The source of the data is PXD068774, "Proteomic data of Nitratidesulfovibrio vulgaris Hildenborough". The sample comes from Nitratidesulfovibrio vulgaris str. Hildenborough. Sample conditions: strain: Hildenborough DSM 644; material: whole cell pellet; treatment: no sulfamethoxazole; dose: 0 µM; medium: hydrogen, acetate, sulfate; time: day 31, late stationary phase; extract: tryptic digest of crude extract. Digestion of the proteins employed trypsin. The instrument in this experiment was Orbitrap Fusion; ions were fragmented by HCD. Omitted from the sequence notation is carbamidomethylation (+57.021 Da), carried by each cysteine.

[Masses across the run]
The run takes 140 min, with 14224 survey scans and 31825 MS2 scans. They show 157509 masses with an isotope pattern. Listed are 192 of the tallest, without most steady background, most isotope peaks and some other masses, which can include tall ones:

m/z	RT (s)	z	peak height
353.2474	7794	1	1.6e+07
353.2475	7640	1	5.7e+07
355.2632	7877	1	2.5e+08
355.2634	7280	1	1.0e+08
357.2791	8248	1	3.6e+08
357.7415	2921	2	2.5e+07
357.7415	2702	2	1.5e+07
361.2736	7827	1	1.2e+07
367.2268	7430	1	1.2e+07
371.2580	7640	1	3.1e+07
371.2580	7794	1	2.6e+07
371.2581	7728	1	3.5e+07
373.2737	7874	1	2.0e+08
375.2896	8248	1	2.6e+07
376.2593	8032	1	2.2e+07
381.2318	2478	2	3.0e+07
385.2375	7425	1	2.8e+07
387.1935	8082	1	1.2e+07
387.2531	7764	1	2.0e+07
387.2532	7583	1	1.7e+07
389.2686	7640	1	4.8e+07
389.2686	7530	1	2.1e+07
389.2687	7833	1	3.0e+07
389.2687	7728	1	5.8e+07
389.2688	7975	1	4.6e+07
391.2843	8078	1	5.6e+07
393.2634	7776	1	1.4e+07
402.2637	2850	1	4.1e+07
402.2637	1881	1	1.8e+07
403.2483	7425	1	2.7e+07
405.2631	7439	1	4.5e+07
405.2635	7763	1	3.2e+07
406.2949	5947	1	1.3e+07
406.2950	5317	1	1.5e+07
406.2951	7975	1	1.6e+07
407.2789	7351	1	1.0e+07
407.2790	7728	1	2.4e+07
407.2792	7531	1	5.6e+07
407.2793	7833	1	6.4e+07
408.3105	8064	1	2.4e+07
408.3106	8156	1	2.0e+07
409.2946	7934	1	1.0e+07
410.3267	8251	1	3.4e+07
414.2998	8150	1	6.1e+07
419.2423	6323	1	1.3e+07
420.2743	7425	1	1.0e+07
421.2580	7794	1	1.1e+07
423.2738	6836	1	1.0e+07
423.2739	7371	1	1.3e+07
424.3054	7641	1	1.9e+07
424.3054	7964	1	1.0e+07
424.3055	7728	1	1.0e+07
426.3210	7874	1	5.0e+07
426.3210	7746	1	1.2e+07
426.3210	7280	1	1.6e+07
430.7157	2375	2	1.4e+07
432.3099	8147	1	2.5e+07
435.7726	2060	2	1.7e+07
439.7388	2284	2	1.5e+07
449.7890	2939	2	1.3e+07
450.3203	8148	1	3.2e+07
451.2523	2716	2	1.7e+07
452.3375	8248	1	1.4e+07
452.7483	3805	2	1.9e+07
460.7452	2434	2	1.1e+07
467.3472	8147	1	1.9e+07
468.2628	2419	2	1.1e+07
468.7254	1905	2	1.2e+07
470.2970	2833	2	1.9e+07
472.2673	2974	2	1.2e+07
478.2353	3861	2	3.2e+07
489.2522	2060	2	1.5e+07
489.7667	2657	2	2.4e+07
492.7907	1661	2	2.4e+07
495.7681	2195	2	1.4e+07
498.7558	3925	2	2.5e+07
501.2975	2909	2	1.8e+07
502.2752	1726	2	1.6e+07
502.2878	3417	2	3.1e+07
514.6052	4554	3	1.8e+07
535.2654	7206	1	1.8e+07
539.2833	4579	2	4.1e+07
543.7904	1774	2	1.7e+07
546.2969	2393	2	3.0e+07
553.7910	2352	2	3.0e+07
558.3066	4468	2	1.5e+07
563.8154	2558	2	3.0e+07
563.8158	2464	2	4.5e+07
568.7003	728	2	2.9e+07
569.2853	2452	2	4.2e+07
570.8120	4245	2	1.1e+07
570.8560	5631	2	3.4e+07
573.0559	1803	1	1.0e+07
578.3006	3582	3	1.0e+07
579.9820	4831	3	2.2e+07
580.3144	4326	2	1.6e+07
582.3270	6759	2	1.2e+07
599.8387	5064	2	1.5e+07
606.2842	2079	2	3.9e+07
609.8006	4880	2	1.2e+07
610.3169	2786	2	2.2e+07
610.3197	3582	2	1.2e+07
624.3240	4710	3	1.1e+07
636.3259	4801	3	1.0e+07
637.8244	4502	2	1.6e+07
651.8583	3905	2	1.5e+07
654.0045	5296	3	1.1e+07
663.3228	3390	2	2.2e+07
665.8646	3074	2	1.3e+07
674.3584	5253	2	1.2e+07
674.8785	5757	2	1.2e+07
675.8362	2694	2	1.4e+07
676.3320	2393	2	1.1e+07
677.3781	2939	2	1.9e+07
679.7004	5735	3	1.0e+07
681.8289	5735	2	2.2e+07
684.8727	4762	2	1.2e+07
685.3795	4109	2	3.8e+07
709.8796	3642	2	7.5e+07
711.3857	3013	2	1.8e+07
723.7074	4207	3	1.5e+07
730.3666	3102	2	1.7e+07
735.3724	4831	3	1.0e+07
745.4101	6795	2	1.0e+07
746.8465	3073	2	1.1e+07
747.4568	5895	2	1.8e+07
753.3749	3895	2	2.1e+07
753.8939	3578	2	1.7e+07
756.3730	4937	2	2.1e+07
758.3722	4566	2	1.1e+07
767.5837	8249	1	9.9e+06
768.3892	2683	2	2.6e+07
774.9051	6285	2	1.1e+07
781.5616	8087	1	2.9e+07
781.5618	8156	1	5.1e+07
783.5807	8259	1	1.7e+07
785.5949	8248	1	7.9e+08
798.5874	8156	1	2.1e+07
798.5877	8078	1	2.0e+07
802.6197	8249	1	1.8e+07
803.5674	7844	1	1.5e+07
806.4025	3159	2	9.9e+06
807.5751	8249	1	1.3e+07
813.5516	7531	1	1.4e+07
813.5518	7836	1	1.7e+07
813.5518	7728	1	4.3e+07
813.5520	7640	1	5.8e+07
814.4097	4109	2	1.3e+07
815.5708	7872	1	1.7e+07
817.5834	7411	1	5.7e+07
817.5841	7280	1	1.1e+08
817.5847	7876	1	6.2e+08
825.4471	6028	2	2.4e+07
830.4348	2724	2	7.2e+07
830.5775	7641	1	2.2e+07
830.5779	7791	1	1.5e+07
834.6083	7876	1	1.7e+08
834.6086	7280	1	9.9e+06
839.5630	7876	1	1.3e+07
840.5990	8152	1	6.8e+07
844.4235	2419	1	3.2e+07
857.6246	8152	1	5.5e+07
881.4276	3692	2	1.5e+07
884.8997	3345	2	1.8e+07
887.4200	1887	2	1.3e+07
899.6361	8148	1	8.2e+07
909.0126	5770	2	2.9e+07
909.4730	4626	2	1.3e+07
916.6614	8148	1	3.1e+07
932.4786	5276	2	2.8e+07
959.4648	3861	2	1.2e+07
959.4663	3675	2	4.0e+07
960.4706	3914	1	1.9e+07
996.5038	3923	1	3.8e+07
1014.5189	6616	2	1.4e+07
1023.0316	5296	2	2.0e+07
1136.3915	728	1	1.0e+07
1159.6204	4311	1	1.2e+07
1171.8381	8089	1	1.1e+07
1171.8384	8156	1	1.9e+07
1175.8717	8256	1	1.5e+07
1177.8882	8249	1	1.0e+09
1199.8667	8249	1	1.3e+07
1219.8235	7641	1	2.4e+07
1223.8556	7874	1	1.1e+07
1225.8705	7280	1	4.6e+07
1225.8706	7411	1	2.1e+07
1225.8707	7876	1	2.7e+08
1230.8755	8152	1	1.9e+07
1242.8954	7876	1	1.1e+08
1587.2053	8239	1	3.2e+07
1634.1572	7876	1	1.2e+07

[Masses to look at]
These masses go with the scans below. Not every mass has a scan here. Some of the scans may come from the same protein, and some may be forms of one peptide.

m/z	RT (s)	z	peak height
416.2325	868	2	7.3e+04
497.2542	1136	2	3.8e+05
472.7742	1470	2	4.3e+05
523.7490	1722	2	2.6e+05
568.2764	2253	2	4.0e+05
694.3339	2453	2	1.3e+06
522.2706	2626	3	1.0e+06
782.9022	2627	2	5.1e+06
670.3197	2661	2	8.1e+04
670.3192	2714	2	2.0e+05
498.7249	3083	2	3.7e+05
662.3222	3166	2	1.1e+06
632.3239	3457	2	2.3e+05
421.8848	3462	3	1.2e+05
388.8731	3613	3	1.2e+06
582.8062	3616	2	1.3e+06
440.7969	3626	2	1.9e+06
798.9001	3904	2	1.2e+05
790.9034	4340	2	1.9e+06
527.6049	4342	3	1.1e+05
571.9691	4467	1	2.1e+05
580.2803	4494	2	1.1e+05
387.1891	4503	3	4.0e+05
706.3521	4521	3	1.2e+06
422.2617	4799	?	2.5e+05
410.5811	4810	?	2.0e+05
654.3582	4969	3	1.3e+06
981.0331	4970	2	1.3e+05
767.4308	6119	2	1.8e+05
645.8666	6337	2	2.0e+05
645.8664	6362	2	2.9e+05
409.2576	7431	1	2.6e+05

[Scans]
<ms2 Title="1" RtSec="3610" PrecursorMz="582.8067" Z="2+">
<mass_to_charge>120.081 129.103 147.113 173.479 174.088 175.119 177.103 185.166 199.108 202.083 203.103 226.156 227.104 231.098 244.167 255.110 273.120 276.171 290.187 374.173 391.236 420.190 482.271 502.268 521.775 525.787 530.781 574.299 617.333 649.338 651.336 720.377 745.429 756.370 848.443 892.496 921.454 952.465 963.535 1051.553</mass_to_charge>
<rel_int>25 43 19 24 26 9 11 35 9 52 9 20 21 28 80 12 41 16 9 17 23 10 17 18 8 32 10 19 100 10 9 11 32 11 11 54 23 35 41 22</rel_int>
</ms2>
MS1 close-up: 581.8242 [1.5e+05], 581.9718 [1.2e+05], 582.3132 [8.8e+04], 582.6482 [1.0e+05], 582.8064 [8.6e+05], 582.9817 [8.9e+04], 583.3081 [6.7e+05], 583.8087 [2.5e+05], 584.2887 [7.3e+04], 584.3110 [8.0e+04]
Assignments:
617.333 y5
244.167 y2
892.496 y7
202.083 b2
129.103 y1-H2O
963.535 y8
273.120 b3
745.429 y6
525.787 y9++
174.088 a2
120.081 imm. F
391.236 y3
921.454 b8
227.104 PE internal
226.156 y2-H2O
574.299 precursor-NH3++
147.113 y1
502.268 y4-H2O
374.173 PEF internal
482.271 y8++
276.171 FK internal
255.110 b3-H2O
756.370 b7-H2O
420.190 b4
199.108 PE-CO internal
Hits:
- NSAFKPEFPK (0.99)
Protein: Cytochrome c nitrite reductase subunit NrfA (nrfA, Q72EF3)

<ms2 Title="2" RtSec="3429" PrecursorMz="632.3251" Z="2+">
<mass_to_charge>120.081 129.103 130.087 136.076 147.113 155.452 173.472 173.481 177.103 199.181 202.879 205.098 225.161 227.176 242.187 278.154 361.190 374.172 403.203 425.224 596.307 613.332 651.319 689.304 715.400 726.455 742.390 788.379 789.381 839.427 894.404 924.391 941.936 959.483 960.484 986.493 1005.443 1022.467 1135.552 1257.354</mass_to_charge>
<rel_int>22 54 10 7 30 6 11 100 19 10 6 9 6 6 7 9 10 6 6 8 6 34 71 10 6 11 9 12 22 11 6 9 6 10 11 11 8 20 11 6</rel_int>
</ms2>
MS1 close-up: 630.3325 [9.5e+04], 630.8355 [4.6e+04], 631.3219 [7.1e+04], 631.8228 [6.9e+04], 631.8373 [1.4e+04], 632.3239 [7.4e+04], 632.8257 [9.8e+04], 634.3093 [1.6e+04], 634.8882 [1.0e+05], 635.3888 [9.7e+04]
Assignments:
651.319 y5
129.103 y1-H2O
613.332 b5
147.113 y1
120.081 imm. F
1022.467 y8
986.493 b8
1135.552 y9
839.427 b7
130.087 y1-NH3
278.154 y2
425.224 y3
1005.443 y8-NH3
242.187 b2
374.172 PEF internal
596.307 b5-NH3
225.161 b2-NH3
894.404 y7
Hits:
- KLQQDPEFMK (0.99)
Protein: Cytochrome c nitrite reductase subunit NrfA (nrfA, Q72EF3)

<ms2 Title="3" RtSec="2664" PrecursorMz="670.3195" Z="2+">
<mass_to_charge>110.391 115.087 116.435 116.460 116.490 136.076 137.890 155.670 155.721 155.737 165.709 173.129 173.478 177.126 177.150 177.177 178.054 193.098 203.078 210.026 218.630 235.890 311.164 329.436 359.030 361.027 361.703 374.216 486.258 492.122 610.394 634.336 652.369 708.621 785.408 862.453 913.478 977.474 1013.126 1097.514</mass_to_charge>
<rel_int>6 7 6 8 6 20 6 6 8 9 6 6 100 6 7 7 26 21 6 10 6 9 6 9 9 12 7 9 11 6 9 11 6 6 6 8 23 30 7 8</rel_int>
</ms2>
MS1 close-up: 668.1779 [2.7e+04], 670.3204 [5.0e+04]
Assignments:
977.474 y8
913.478 y8-CH4SO
136.076 imm. Y
634.336 y5
374.216 y3
862.453 y7
115.087 a2
Hits:
- AAGYDDLM[Oxidation]IQAR (0.90)
Protein: Cytochrome c nitrite reductase subunit NrfA (nrfA, Q72EF3)

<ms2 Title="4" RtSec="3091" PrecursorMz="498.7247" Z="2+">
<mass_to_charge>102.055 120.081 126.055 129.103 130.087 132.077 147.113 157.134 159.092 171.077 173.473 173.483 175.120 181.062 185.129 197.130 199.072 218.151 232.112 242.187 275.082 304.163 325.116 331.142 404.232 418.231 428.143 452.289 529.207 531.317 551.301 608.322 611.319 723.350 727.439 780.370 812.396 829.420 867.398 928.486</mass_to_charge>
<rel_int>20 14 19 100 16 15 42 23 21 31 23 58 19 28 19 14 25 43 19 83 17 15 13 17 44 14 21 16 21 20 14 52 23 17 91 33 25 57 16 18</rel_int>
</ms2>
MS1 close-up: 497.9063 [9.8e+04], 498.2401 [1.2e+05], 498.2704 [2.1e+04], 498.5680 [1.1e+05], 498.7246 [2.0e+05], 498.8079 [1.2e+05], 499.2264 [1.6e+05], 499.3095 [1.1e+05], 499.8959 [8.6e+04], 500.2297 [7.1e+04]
Assignments:
129.103 y1-H2O
608.322 y5
404.232 y3
218.151 y2
147.113 y1
780.370 y7
199.072 b2-H2O
159.092 imm. W
428.143 b5-H2O
102.055 a1
723.350 y6
867.398 y8
130.087 y1-NH3
551.301 y4
120.081 imm. F
Hits:
- ESGDGFWAK (0.99)
Protein: Cytochrome c nitrite reductase subunit NrfA (nrfA, Q72EF3)

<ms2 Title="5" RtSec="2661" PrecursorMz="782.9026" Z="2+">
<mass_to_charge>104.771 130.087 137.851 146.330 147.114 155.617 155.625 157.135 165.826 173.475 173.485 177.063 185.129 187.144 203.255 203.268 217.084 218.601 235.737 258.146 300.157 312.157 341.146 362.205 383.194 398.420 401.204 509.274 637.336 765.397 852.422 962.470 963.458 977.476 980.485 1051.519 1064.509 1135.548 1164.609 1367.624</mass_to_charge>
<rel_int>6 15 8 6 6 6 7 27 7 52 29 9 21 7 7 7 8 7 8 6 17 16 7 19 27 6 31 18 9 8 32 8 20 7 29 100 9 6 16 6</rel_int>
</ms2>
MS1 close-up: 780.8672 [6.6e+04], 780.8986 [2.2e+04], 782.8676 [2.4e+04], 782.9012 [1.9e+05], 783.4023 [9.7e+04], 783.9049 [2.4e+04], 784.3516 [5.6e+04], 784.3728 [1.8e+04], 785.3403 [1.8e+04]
Assignments:
1051.519 y9
852.422 y7
401.204 b4
980.485 y8
383.194 b4-H2O
157.135 a2
185.129 b2
963.458 y8-NH3
362.205 y3
509.274 y4
300.157 b3
1164.609 y10
130.087 y1-NH3
637.336 y5
765.397 y6
217.084 DT internal
962.470 y8-H2O
258.146 y2-NH3
147.114 y1
Hits:
- ALDTLAQSQQFSQK (0.99)
Protein: Cytochrome c nitrite reductase subunit NrfA (nrfA, Q72EF3)

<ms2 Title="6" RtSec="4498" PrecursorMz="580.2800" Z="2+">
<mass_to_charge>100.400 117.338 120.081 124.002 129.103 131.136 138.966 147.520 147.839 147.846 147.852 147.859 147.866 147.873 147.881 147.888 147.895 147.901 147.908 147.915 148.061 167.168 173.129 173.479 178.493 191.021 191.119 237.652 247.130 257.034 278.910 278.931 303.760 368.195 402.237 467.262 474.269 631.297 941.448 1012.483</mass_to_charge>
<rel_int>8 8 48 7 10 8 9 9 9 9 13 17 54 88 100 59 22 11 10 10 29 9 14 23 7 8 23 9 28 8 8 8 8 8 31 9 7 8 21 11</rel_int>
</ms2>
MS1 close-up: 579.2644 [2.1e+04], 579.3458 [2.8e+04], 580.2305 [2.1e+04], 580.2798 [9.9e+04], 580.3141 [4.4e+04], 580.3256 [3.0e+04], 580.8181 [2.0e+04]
Assignments:
120.081 imm. F
402.237 y4
191.119 a2
941.448 y8
1012.483 y9
129.103 y1-H2O
Hits:
- FADWTHPASK (0.90)
Protein: Cytochrome c nitrite reductase subunit NrfA (nrfA, Q72EF3)

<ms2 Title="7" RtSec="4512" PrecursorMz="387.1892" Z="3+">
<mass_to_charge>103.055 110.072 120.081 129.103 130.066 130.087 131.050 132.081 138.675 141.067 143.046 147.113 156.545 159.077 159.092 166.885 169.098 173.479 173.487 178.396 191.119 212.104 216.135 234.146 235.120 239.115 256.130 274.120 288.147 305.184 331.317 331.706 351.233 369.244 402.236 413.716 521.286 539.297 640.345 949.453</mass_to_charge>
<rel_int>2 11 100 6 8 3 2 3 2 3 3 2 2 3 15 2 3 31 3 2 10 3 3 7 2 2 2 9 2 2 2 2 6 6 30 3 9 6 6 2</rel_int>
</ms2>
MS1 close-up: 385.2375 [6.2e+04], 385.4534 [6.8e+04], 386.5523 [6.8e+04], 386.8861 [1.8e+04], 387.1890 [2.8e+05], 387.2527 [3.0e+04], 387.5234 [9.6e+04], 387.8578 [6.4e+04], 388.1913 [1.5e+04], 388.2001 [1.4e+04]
Assignments:
120.081 imm. F
402.236 y4
159.092 imm. W
110.072 imm. H
191.119 a2
521.286 y5-H2O
234.146 y2
129.103 y1-H2O
539.297 y5
640.345 y6
216.135 y2-H2O
130.087 y1-NH3
159.077 AS internal
141.067 AS-H2O internal
169.098 PA internal
413.716 y7++
239.115 TH internal
256.130 PAS internal
147.113 y1
305.184 y3
235.120 HP internal
Hits:
- FADWTHPASK (0.99)
Protein: Cytochrome c nitrite reductase subunit NrfA (nrfA, Q72EF3)

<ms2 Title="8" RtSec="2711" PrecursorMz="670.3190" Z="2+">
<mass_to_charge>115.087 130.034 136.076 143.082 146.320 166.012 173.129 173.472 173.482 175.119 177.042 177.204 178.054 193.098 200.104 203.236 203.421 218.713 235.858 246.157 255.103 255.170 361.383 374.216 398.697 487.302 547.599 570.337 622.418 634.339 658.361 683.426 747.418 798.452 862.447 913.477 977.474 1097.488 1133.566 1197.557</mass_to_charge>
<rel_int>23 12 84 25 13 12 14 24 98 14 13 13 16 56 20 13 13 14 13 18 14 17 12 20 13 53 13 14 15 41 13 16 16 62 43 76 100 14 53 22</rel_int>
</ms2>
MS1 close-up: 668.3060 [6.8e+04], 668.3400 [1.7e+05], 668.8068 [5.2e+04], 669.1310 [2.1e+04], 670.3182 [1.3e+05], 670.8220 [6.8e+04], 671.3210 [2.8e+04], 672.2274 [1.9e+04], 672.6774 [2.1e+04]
Same precursor as scan 3. Shared peaks include scan 3's y3, y5, y7 and y8.
Assignments:
977.474 y8
136.076 imm. Y
913.477 y8-CH4SO
798.452 y7-CH4SO
1133.566 y10-CH4SO
487.302 y4
862.447 y7
634.339 y5
143.082 b2
115.087 a2
1197.557 y10
374.216 y3
200.104 b3
246.157 y2
683.426 y6-CH4SO
747.418 y6
570.337 y5-CH4SO
175.119 y1
Hits:
- AAGYDDLM[Oxidation]IQAR (0.99)
Protein: Cytochrome c nitrite reductase subunit NrfA (nrfA, Q72EF3)

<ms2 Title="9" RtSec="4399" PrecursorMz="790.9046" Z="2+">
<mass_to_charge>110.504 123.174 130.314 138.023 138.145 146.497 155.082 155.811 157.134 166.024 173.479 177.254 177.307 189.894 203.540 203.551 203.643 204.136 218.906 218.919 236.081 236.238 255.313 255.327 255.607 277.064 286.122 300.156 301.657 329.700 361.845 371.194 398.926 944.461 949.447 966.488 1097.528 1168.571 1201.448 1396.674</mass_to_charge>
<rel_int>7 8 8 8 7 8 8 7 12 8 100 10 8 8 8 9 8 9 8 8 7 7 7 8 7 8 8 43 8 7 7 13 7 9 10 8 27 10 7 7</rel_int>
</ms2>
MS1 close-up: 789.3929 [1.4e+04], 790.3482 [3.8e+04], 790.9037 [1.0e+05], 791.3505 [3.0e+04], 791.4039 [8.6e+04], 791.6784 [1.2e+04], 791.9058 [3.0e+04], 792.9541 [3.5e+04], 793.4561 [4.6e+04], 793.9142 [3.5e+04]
Assignments:
300.156 b3
1097.528 y10
157.134 a2
1168.571 y11
204.136 y2
966.488 y9
1396.674 y13
Hits:
- AIDLAMEATQYGIGK (0.90)
Protein: Cytochrome c nitrite reductase subunit NrfA (nrfA, Q72EF3)

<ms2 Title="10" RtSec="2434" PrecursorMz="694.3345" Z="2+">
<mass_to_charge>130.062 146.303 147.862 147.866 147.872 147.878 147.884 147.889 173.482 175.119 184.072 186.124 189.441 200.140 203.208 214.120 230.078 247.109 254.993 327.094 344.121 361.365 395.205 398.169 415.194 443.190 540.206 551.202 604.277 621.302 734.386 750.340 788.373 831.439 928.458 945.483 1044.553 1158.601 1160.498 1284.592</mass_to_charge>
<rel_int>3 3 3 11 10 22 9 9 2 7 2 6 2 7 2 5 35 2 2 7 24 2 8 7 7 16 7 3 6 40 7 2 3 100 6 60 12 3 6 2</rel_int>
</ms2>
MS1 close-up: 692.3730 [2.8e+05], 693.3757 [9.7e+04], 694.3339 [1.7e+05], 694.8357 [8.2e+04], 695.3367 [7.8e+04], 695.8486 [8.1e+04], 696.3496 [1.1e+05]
Assignments:
831.439 y7
945.483 y8
621.302 y5
230.078 b2
344.121 b3
443.190 b4
1044.553 y9
395.205 y3
540.206 b5-NH3
175.119 y1
415.194 a4
734.386 y6
327.094 b3-NH3
928.458 y8-NH3
604.277 y5-NH3
186.124 NV-CO internal
214.120 NV internal
1158.601 y10
750.340 b7-NH3
Hits:
- NDNVNPLPEGYR (0.99)
Protein: Cytochrome c nitrite reductase subunit NrfA (nrfA, Q72EF3)

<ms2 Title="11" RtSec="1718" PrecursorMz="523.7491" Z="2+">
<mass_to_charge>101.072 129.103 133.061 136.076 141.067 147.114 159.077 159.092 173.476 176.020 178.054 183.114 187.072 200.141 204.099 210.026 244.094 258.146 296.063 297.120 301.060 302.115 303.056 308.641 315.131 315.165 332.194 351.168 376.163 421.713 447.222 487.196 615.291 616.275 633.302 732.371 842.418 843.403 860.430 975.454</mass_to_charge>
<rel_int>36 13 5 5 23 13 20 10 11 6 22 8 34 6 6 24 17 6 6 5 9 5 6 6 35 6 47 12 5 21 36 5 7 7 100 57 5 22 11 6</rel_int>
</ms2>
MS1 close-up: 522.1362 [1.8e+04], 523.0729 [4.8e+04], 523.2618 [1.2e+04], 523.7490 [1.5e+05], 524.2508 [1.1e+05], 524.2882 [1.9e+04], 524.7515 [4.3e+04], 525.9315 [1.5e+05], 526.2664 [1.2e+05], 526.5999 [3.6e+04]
Assignments:
633.302 y5
732.371 y6
332.194 y3
447.222 y4
101.072 imm. Q
315.131 b3
187.072 b2
843.403 y7-NH3
421.713 y7-H2O++
159.077 a2
244.094 DQ internal
147.114 y1
129.103 y1-H2O
860.430 y7
159.092 imm. W
615.291 y5-H2O
616.275 y5-NH3
975.454 y8
315.165 y3-NH3
258.146 y2-NH3
308.641 y5-NH3++
487.196 WDGQ internal
842.418 y7-H2O
302.115 WD internal
297.120 b3-H2O
Hits:
- ADQVWDGQK (0.99)
Protein: Cytochrome c nitrite reductase subunit NrfA (nrfA, Q72EF3)

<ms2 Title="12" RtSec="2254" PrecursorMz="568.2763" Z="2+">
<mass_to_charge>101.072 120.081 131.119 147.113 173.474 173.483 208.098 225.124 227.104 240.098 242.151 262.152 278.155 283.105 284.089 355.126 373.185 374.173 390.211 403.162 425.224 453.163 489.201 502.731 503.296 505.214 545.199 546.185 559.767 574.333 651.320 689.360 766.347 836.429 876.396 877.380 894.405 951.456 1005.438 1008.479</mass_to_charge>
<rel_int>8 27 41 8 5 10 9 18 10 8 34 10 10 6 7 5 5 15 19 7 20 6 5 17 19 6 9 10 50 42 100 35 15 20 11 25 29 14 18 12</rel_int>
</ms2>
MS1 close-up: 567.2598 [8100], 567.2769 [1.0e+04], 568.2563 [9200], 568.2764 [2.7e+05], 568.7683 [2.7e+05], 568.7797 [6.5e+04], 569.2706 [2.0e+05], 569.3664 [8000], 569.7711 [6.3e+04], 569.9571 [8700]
Relative to scan 2, the neutral mass is about 128.10 Da lighter. Shared peaks include that scan's y1, y2, y3, y5 and y7.
Assignments:
651.320 y5
559.767 precursor-NH3++
242.151 b2
894.405 y7
120.081 imm. F
877.380 y7-NH3
425.224 y3
1005.438 y8-NH3
225.124 b2-NH3
502.731 y8-H2O++
374.173 PEF internal
766.347 y6
876.396 y7-H2O
278.155 y2
227.104 PE internal
147.113 y1
101.072 imm. Q
505.214 PEFM internal
489.201 DPEF internal
Hits:
- LQQDPEFMK (0.99)
Protein: Cytochrome c nitrite reductase subunit NrfA (nrfA, Q72EF3)
Another precursor seems to contribute: QGDFDALQSR/2 at m/z 568.77, with y2 262.152, y3 390.211, y4 503.296, y5 574.333, y6 689.360, y7 836.429, y8 951.456, y9 1008.479

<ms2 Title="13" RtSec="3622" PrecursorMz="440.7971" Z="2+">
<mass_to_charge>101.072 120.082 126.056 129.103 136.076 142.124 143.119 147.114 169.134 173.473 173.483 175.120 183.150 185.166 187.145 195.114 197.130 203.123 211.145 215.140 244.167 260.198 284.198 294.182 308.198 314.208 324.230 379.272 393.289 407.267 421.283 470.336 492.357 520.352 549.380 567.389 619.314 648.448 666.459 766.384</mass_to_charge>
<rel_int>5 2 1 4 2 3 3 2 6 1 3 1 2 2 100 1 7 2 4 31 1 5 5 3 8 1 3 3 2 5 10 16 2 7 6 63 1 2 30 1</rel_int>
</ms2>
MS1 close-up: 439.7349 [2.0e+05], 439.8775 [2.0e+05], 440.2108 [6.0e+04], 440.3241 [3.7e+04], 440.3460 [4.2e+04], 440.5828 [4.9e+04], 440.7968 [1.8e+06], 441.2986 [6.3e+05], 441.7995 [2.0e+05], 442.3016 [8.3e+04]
Assignments:
187.145 a2
567.389 y5
215.140 b2
666.459 y6
470.336 y4
421.283 PPIL internal
308.198 PPI internal
197.130 b2-H2O
260.198 y2
284.198 y5++
407.267 IVPP internal
211.145 PI internal
129.103 y1-H2O
294.182 VPP internal
324.230 PIL internal
183.150 PI-CO internal
147.114 y1
314.208 b3
195.114 PP internal
Hits:
- TIVPPILK (0.99)
Protein: Cytochrome c nitrite reductase subunit NrfA (nrfA, Q72EF3)

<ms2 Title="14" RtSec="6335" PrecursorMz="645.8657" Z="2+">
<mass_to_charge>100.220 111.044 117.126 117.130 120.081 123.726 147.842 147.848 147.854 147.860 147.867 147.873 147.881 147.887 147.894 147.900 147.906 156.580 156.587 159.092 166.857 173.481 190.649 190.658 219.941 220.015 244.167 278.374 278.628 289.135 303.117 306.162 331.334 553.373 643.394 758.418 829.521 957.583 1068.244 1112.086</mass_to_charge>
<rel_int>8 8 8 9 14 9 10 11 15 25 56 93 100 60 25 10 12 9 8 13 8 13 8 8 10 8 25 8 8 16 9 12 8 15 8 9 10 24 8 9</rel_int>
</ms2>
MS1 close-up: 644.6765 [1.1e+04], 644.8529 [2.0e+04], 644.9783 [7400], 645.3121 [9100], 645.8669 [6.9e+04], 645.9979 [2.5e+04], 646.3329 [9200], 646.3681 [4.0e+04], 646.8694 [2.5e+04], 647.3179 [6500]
Assignments:
244.167 y2
957.583 y8
553.373 y5
120.081 imm. F
159.092 imm. W
306.162 a2
829.521 y7
Hits:
- WFQYLPVLPK (0.90)
Protein: Cytochrome c nitrite reductase subunit NrfA (nrfA, Q72EF3)

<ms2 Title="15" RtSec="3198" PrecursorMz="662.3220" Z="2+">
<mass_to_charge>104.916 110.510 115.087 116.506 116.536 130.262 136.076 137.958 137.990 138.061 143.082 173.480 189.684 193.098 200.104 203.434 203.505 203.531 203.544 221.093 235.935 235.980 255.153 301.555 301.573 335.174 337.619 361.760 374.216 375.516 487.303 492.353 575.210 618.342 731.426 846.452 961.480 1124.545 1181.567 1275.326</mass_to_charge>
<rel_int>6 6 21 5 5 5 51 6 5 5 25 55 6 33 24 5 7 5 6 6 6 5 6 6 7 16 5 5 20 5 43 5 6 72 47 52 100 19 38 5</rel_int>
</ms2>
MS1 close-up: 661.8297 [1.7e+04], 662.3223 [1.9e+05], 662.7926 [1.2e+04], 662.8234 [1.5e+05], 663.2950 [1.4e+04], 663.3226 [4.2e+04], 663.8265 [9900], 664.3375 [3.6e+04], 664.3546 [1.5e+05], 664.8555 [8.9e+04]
Against scan 8, this peptide measures about 15.99 Da lighter. Recurring here: that scan's b2, b3, y3 and y4. Moved by the same mass: scan 8's y5 to 618.342, y6 to 731.426, y7 to 846.452, y8 to 961.480, y10 to 1181.567.
Assignments:
961.480 y8
618.342 y5
846.452 y7
136.076 imm. Y
731.426 y6
487.303 y4
1181.567 y10
193.098 GY-CO internal
143.082 b2
200.104 b3
115.087 a2
374.216 y3
1124.545 y9
221.093 GY internal
575.210 b6-H2O
Hits:
- AAGYDDLMIQAR (0.99)
Protein: Cytochrome c nitrite reductase subunit NrfA (nrfA, Q72EF3)

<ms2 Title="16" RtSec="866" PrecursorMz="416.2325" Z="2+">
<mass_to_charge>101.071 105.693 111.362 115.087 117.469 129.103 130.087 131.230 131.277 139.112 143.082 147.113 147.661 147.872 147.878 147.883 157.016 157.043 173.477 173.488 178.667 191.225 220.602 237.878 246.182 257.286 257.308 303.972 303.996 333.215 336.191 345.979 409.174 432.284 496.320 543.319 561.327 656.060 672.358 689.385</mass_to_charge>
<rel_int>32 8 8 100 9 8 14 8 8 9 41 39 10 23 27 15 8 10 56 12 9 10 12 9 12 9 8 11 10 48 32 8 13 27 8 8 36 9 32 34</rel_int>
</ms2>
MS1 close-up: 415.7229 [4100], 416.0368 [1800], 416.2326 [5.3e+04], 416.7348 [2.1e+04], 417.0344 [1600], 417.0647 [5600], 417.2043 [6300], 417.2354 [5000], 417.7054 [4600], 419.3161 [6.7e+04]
Assignments:
115.087 a2
333.215 y3
143.082 b2
147.113 y1
561.327 y5
689.385 y6
101.071 imm. Q
336.191 y6-H2O++
672.358 y6-NH3
432.284 y4
130.087 y1-NH3
246.182 y2
129.103 y1-H2O
543.319 y5-H2O
Hits:
- AAQEVSVK (0.99)
Protein: Cytochrome c nitrite reductase subunit NrfA (nrfA, Q72EF3)

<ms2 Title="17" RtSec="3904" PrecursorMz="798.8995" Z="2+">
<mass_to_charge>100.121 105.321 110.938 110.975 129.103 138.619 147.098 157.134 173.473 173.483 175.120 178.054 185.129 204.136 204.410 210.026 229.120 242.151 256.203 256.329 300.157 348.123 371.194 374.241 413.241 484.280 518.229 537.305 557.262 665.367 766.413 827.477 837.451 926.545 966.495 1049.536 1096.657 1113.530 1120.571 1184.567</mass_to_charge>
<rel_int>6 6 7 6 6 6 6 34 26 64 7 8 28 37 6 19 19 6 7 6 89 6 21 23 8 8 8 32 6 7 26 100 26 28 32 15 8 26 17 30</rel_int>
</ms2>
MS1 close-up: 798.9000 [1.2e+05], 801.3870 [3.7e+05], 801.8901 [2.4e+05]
Against scan 9, the neutral mass is about 15.99 Da heavier. Shared peaks include that scan's b3, y2 and y9. Moved by the same mass: scan 9's y10 to 1113.530, y11 to 1184.567.
Assignments:
300.157 b3
204.136 y2
157.134 a2
537.305 y5
966.495 y9
1184.567 y11
185.129 b2
837.451 y8
766.413 y7
1113.530 y10
374.241 y4
229.120 ID internal
1120.571 y11-CH4SO
1049.536 y10-CH4SO
413.241 b4
484.280 b5
665.367 y6
348.123 AM[Oxidation]E internal
129.103 y1-H2O
Hits:
- AIDLAM[Oxidation]EATQYGIGK (0.99)
Protein: Cytochrome c nitrite reductase subunit NrfA (nrfA, Q72EF3)

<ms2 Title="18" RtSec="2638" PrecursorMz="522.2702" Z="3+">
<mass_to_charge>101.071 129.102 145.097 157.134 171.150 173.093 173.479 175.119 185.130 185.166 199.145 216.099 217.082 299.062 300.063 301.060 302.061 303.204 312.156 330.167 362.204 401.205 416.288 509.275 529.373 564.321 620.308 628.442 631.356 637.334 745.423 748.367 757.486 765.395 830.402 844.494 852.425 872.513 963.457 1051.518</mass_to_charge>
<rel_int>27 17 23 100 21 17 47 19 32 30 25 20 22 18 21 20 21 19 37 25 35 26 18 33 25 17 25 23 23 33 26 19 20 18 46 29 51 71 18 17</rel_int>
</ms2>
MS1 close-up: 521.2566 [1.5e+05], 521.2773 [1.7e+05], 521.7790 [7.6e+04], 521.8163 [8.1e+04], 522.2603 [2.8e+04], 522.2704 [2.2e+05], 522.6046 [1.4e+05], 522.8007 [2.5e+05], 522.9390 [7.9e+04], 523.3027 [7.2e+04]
The same neutral mass as scan 5, in a different charge state and at about the same time. The peaks in common include scan 5's b2, b4, y3, y4, y5, y6, y7 and y9.
Assignments:
157.134 a2
852.425 y7
312.156 LDT-H2O internal
362.204 y3
637.334 y5
509.275 y4
185.130 b2
101.071 imm. Q
401.205 b4
620.308 y5-NH3
330.167 LDT internal
748.367 y6-NH3
765.395 y6
963.457 y8-NH3
173.093 y3-NH3++
129.102 y1-H2O
1051.518 y9
Hits:
- ALDTLAQSQQFSQK (0.99)
Protein: Cytochrome c nitrite reductase subunit NrfA (nrfA, Q72EF3)
Another precursor seems to contribute: ATDEVLLGVK/2 at m/z 522.80, with y3 303.204, y4 416.288, y5 529.373, y6 628.442, y7 757.486, y8 872.513

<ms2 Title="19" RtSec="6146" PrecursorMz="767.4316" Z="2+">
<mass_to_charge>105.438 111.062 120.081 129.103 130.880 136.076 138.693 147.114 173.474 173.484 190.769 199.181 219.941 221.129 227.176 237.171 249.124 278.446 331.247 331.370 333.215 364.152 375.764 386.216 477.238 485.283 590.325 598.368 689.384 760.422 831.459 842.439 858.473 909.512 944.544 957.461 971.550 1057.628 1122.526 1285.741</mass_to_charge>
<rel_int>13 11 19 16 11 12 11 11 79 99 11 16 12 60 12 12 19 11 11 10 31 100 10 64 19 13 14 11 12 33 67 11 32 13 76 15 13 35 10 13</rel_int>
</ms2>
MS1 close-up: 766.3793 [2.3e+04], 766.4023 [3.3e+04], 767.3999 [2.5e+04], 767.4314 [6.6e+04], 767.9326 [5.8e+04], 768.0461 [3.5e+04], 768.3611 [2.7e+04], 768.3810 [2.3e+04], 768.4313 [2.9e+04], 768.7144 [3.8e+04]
Relative to scan 16, the neutral mass is about 702.40 Da heavier. The peaks in common include that scan's y1, y3 and y6.
Assignments:
364.152 b3
944.544 y9
831.459 y8
221.129 a2
1057.628 y10
760.422 y7
333.215 y3
120.081 imm. F
249.124 b2
477.238 b4
129.103 y1-H2O
199.181 LL-CO internal
590.325 b5
1285.741 y12
689.384 y6
227.176 LL internal
147.114 y1
Hits:
- TFDLLLAAQEVSVK (0.99)
Protein: Cytochrome c nitrite reductase subunit NrfA (nrfA, Q72EF3)

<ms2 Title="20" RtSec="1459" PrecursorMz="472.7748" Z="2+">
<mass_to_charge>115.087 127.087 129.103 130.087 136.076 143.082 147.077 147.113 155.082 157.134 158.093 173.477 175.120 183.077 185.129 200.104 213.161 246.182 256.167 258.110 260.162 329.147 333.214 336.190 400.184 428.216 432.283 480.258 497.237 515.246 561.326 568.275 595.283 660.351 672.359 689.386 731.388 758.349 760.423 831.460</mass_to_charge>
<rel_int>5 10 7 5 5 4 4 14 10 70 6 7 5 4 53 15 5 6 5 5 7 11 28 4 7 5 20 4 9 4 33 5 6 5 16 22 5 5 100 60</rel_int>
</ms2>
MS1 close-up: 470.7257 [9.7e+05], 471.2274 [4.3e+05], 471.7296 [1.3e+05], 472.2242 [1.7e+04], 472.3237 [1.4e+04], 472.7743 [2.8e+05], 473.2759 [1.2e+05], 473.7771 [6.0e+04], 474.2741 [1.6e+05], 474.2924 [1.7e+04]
Relative to scan 16, this peptide measures about 113.08 Da heavier. Recurring here: that scan's y1, y2, y3, y4, y5 and y6. Shifted by that mass: scan 16's b2 to 256.167 (b3 here).
Assignments:
760.423 y7
157.134 a2
831.460 y8
185.129 b2
561.326 y5
333.214 y3
689.386 y6
432.283 y4
672.359 y6-NH3
200.104 AQ internal
147.113 y1
329.147 AQE internal
400.184 AAQE internal
129.103 y1-H2O
246.182 y2
258.110 QE internal
130.087 y1-NH3
428.216 AQEV internal
256.167 b3
115.087 AA-CO internal
143.082 AA internal
336.190 y6-H2O++
Hits:
- LAAQEVSVK (0.99)
Protein: Cytochrome c nitrite reductase subunit NrfA (nrfA, Q72EF3)

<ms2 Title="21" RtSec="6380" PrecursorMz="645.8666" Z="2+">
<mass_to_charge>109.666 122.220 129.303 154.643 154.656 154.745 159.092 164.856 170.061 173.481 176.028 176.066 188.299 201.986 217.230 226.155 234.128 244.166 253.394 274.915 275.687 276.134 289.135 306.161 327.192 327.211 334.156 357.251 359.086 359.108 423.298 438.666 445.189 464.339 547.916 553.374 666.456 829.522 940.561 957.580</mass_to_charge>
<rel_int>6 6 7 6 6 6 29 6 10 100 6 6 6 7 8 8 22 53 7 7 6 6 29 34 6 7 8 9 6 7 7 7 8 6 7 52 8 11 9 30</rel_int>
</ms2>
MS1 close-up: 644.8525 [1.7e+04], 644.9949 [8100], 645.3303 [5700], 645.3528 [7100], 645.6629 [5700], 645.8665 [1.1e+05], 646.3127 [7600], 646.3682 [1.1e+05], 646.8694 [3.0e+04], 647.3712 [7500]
The same precursor as scan 14. Shared peaks include that scan's y2, y5, y7 and y8.
Assignments:
244.166 y2
553.374 y5
306.161 a2
957.580 y8
159.092 imm. W
829.522 y7
357.251 y3
940.561 y8-NH3
445.189 b3-NH3
226.155 y2-H2O
334.156 b2
666.456 y6
423.298 LPVL internal
276.134 FQ internal
Hits:
- WFQYLPVLPK (0.99)
Protein: Cytochrome c nitrite reductase subunit NrfA (nrfA, Q72EF3)

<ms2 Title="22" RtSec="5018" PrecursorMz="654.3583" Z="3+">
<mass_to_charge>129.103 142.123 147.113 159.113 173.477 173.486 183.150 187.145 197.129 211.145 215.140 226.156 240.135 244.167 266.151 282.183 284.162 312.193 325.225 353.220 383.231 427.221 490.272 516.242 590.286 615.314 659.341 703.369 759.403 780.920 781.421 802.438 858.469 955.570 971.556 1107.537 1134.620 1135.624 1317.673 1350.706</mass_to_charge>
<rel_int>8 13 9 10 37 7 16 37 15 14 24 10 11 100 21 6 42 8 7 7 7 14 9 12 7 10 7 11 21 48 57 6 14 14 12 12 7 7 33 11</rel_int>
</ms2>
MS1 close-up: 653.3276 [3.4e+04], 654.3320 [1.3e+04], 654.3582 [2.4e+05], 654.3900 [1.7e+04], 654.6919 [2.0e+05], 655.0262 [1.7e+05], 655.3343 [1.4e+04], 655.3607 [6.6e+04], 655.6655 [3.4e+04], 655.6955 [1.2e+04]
Assignments:
244.167 y2
781.421 y14++ M+1
780.920 y14++
284.162 b3-H2O
187.145 a2
215.140 b2
759.403 y7
183.150 PL-CO internal
197.129 b2-H2O
427.221 PLTD internal
211.145 PL internal
858.469 y8
971.556 y9
1350.706 y12
703.369 PLTDYL internal
226.156 y2-H2O
147.113 y1
312.193 PLT internal
129.103 y1-H2O
383.231 b4-H2O
1135.624 y10 M+1
1134.620 y10
590.286 PLTDY internal
Hits:
- ITSVPLTDYLVSQGKDPK (0.99)
Protein: Cytochrome c nitrite reductase subunit NrfA (nrfA, Q72EF3)

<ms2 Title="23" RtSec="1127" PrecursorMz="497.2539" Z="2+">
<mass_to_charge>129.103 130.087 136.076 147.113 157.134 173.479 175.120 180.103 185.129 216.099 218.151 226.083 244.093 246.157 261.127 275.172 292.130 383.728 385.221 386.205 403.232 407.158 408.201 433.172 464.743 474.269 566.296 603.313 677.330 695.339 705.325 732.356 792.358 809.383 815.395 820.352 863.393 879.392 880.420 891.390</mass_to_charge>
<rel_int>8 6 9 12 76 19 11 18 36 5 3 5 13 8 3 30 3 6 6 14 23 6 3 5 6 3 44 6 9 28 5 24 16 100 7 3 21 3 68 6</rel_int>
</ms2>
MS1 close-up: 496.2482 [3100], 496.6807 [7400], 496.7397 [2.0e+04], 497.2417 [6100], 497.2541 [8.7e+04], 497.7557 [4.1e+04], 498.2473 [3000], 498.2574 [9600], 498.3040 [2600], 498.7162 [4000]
Assignments:
809.383 y7
157.134 a2
880.420 y8
566.296 y5
185.129 b2
275.172 y3
695.339 y6
403.232 y4
863.393 y8-NH3
792.358 y7-NH3
386.205 y4-NH3
244.093 NE internal
147.113 y1
136.076 imm. Y
677.330 y6-H2O
129.103 y1-H2O
407.158 NEY internal
385.221 y4-H2O
130.087 y1-NH3
226.083 NE-H2O internal
216.099 NE-CO internal
292.130 YQ internal
218.151 y2
Hits:
- LANEYQGAK (0.99)
Protein: Cytochrome c nitrite reductase subunit NrfA (nrfA, Q72EF3)

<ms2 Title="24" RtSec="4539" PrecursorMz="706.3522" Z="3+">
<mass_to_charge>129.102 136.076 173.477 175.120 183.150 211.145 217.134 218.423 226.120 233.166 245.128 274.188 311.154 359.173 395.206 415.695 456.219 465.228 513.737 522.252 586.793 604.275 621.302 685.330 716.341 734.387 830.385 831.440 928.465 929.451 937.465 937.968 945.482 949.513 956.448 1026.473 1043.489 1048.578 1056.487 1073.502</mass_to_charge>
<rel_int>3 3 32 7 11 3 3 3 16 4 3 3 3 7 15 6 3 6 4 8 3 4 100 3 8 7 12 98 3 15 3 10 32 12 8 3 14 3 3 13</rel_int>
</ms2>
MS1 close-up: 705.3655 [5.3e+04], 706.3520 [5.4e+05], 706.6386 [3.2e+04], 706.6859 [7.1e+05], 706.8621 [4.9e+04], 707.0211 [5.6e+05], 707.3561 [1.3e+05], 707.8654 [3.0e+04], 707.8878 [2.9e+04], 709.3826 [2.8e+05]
Relative to scan 10, the neutral mass is about 729.38 Da heavier. The peaks in common include scan 10's y1, y3, y5, y6, y7 and y8. Moved by the same mass: that scan's b3 to 1073.502 (b10 here).
Assignments:
621.302 y5
831.440 y7
945.482 y8
226.120 b3-H2O
395.206 y3
1073.502 b10
183.150 PL-CO internal
716.341 PFNKND internal
359.173 PFN internal
734.387 y6
175.120 y1
604.275 y5-NH3
928.465 y8-NH3
311.154 y5++
586.793 b11++
217.134 PF-CO internal
685.330 y12-H2O++
136.076 imm. Y
245.128 PF internal
211.145 PL internal
937.465 y16++
1056.487 b10-NH3
Hits:
- GSVPFNKNDNVNPLPEGYR (0.90)
Protein: Cytochrome c nitrite reductase subunit NrfA (nrfA, Q72EF3)

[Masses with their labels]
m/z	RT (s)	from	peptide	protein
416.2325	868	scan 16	AAQEVSVK	nrfA
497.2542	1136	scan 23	LANEYQGAK	nrfA
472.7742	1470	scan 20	LAAQEVSVK	nrfA
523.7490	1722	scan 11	ADQVWDGQK	nrfA
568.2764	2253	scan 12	LQQDPEFMK	nrfA
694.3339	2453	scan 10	NDNVNPLPEGYR	nrfA
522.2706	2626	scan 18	ALDTLAQSQQFSQK	nrfA
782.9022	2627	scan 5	ALDTLAQSQQFSQK	nrfA
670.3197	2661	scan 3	AAGYDDLM[Oxidation]IQAR	nrfA
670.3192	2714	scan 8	AAGYDDLM[Oxidation]IQAR	nrfA
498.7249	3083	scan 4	ESGDGFWAK	nrfA
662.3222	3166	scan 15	AAGYDDLMIQAR	nrfA
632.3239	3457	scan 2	KLQQDPEFMK	nrfA
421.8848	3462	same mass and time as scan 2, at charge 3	KLQQDPEFMK	nrfA
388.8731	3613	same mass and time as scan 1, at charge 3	NSAFKPEFPK	nrfA
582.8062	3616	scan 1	NSAFKPEFPK	nrfA
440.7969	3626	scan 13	TIVPPILK	nrfA
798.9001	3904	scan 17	AIDLAM[Oxidation]EATQYGIGK	nrfA
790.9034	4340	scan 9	AIDLAMEATQYGIGK	nrfA
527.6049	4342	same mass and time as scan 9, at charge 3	AIDLAMEATQYGIGK	nrfA
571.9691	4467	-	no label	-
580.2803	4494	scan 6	FADWTHPASK	nrfA
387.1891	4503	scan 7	FADWTHPASK	nrfA
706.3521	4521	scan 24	GSVPFNKNDNVNPLPEGYR	nrfA
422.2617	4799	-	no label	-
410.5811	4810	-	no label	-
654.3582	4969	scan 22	ITSVPLTDYLVSQGKDPK	nrfA
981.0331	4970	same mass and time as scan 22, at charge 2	ITSVPLTDYLVSQGKDPK	nrfA
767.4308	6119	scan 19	TFDLLLAAQEVSVK	nrfA
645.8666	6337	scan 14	WFQYLPVLPK	nrfA
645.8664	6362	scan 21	WFQYLPVLPK	nrfA
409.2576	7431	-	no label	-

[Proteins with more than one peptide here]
- Scans 1, 2, 3, 4, 5, 6, 7, 8, 9, 10, 11, 12, 13, 14, 15, 16, 17, 18, 19, 20, 21, 22, 23 and 24: 18 peptides of Cytochrome c nitrite reductase subunit NrfA (nrfA, Q72EF3). These scans cover residues 50-59, 78-96, 161-169, 200-217, 281-290, 372-385, 392-412, 439-467, 475-482, 486-495 and 499-517 of its 524 residues.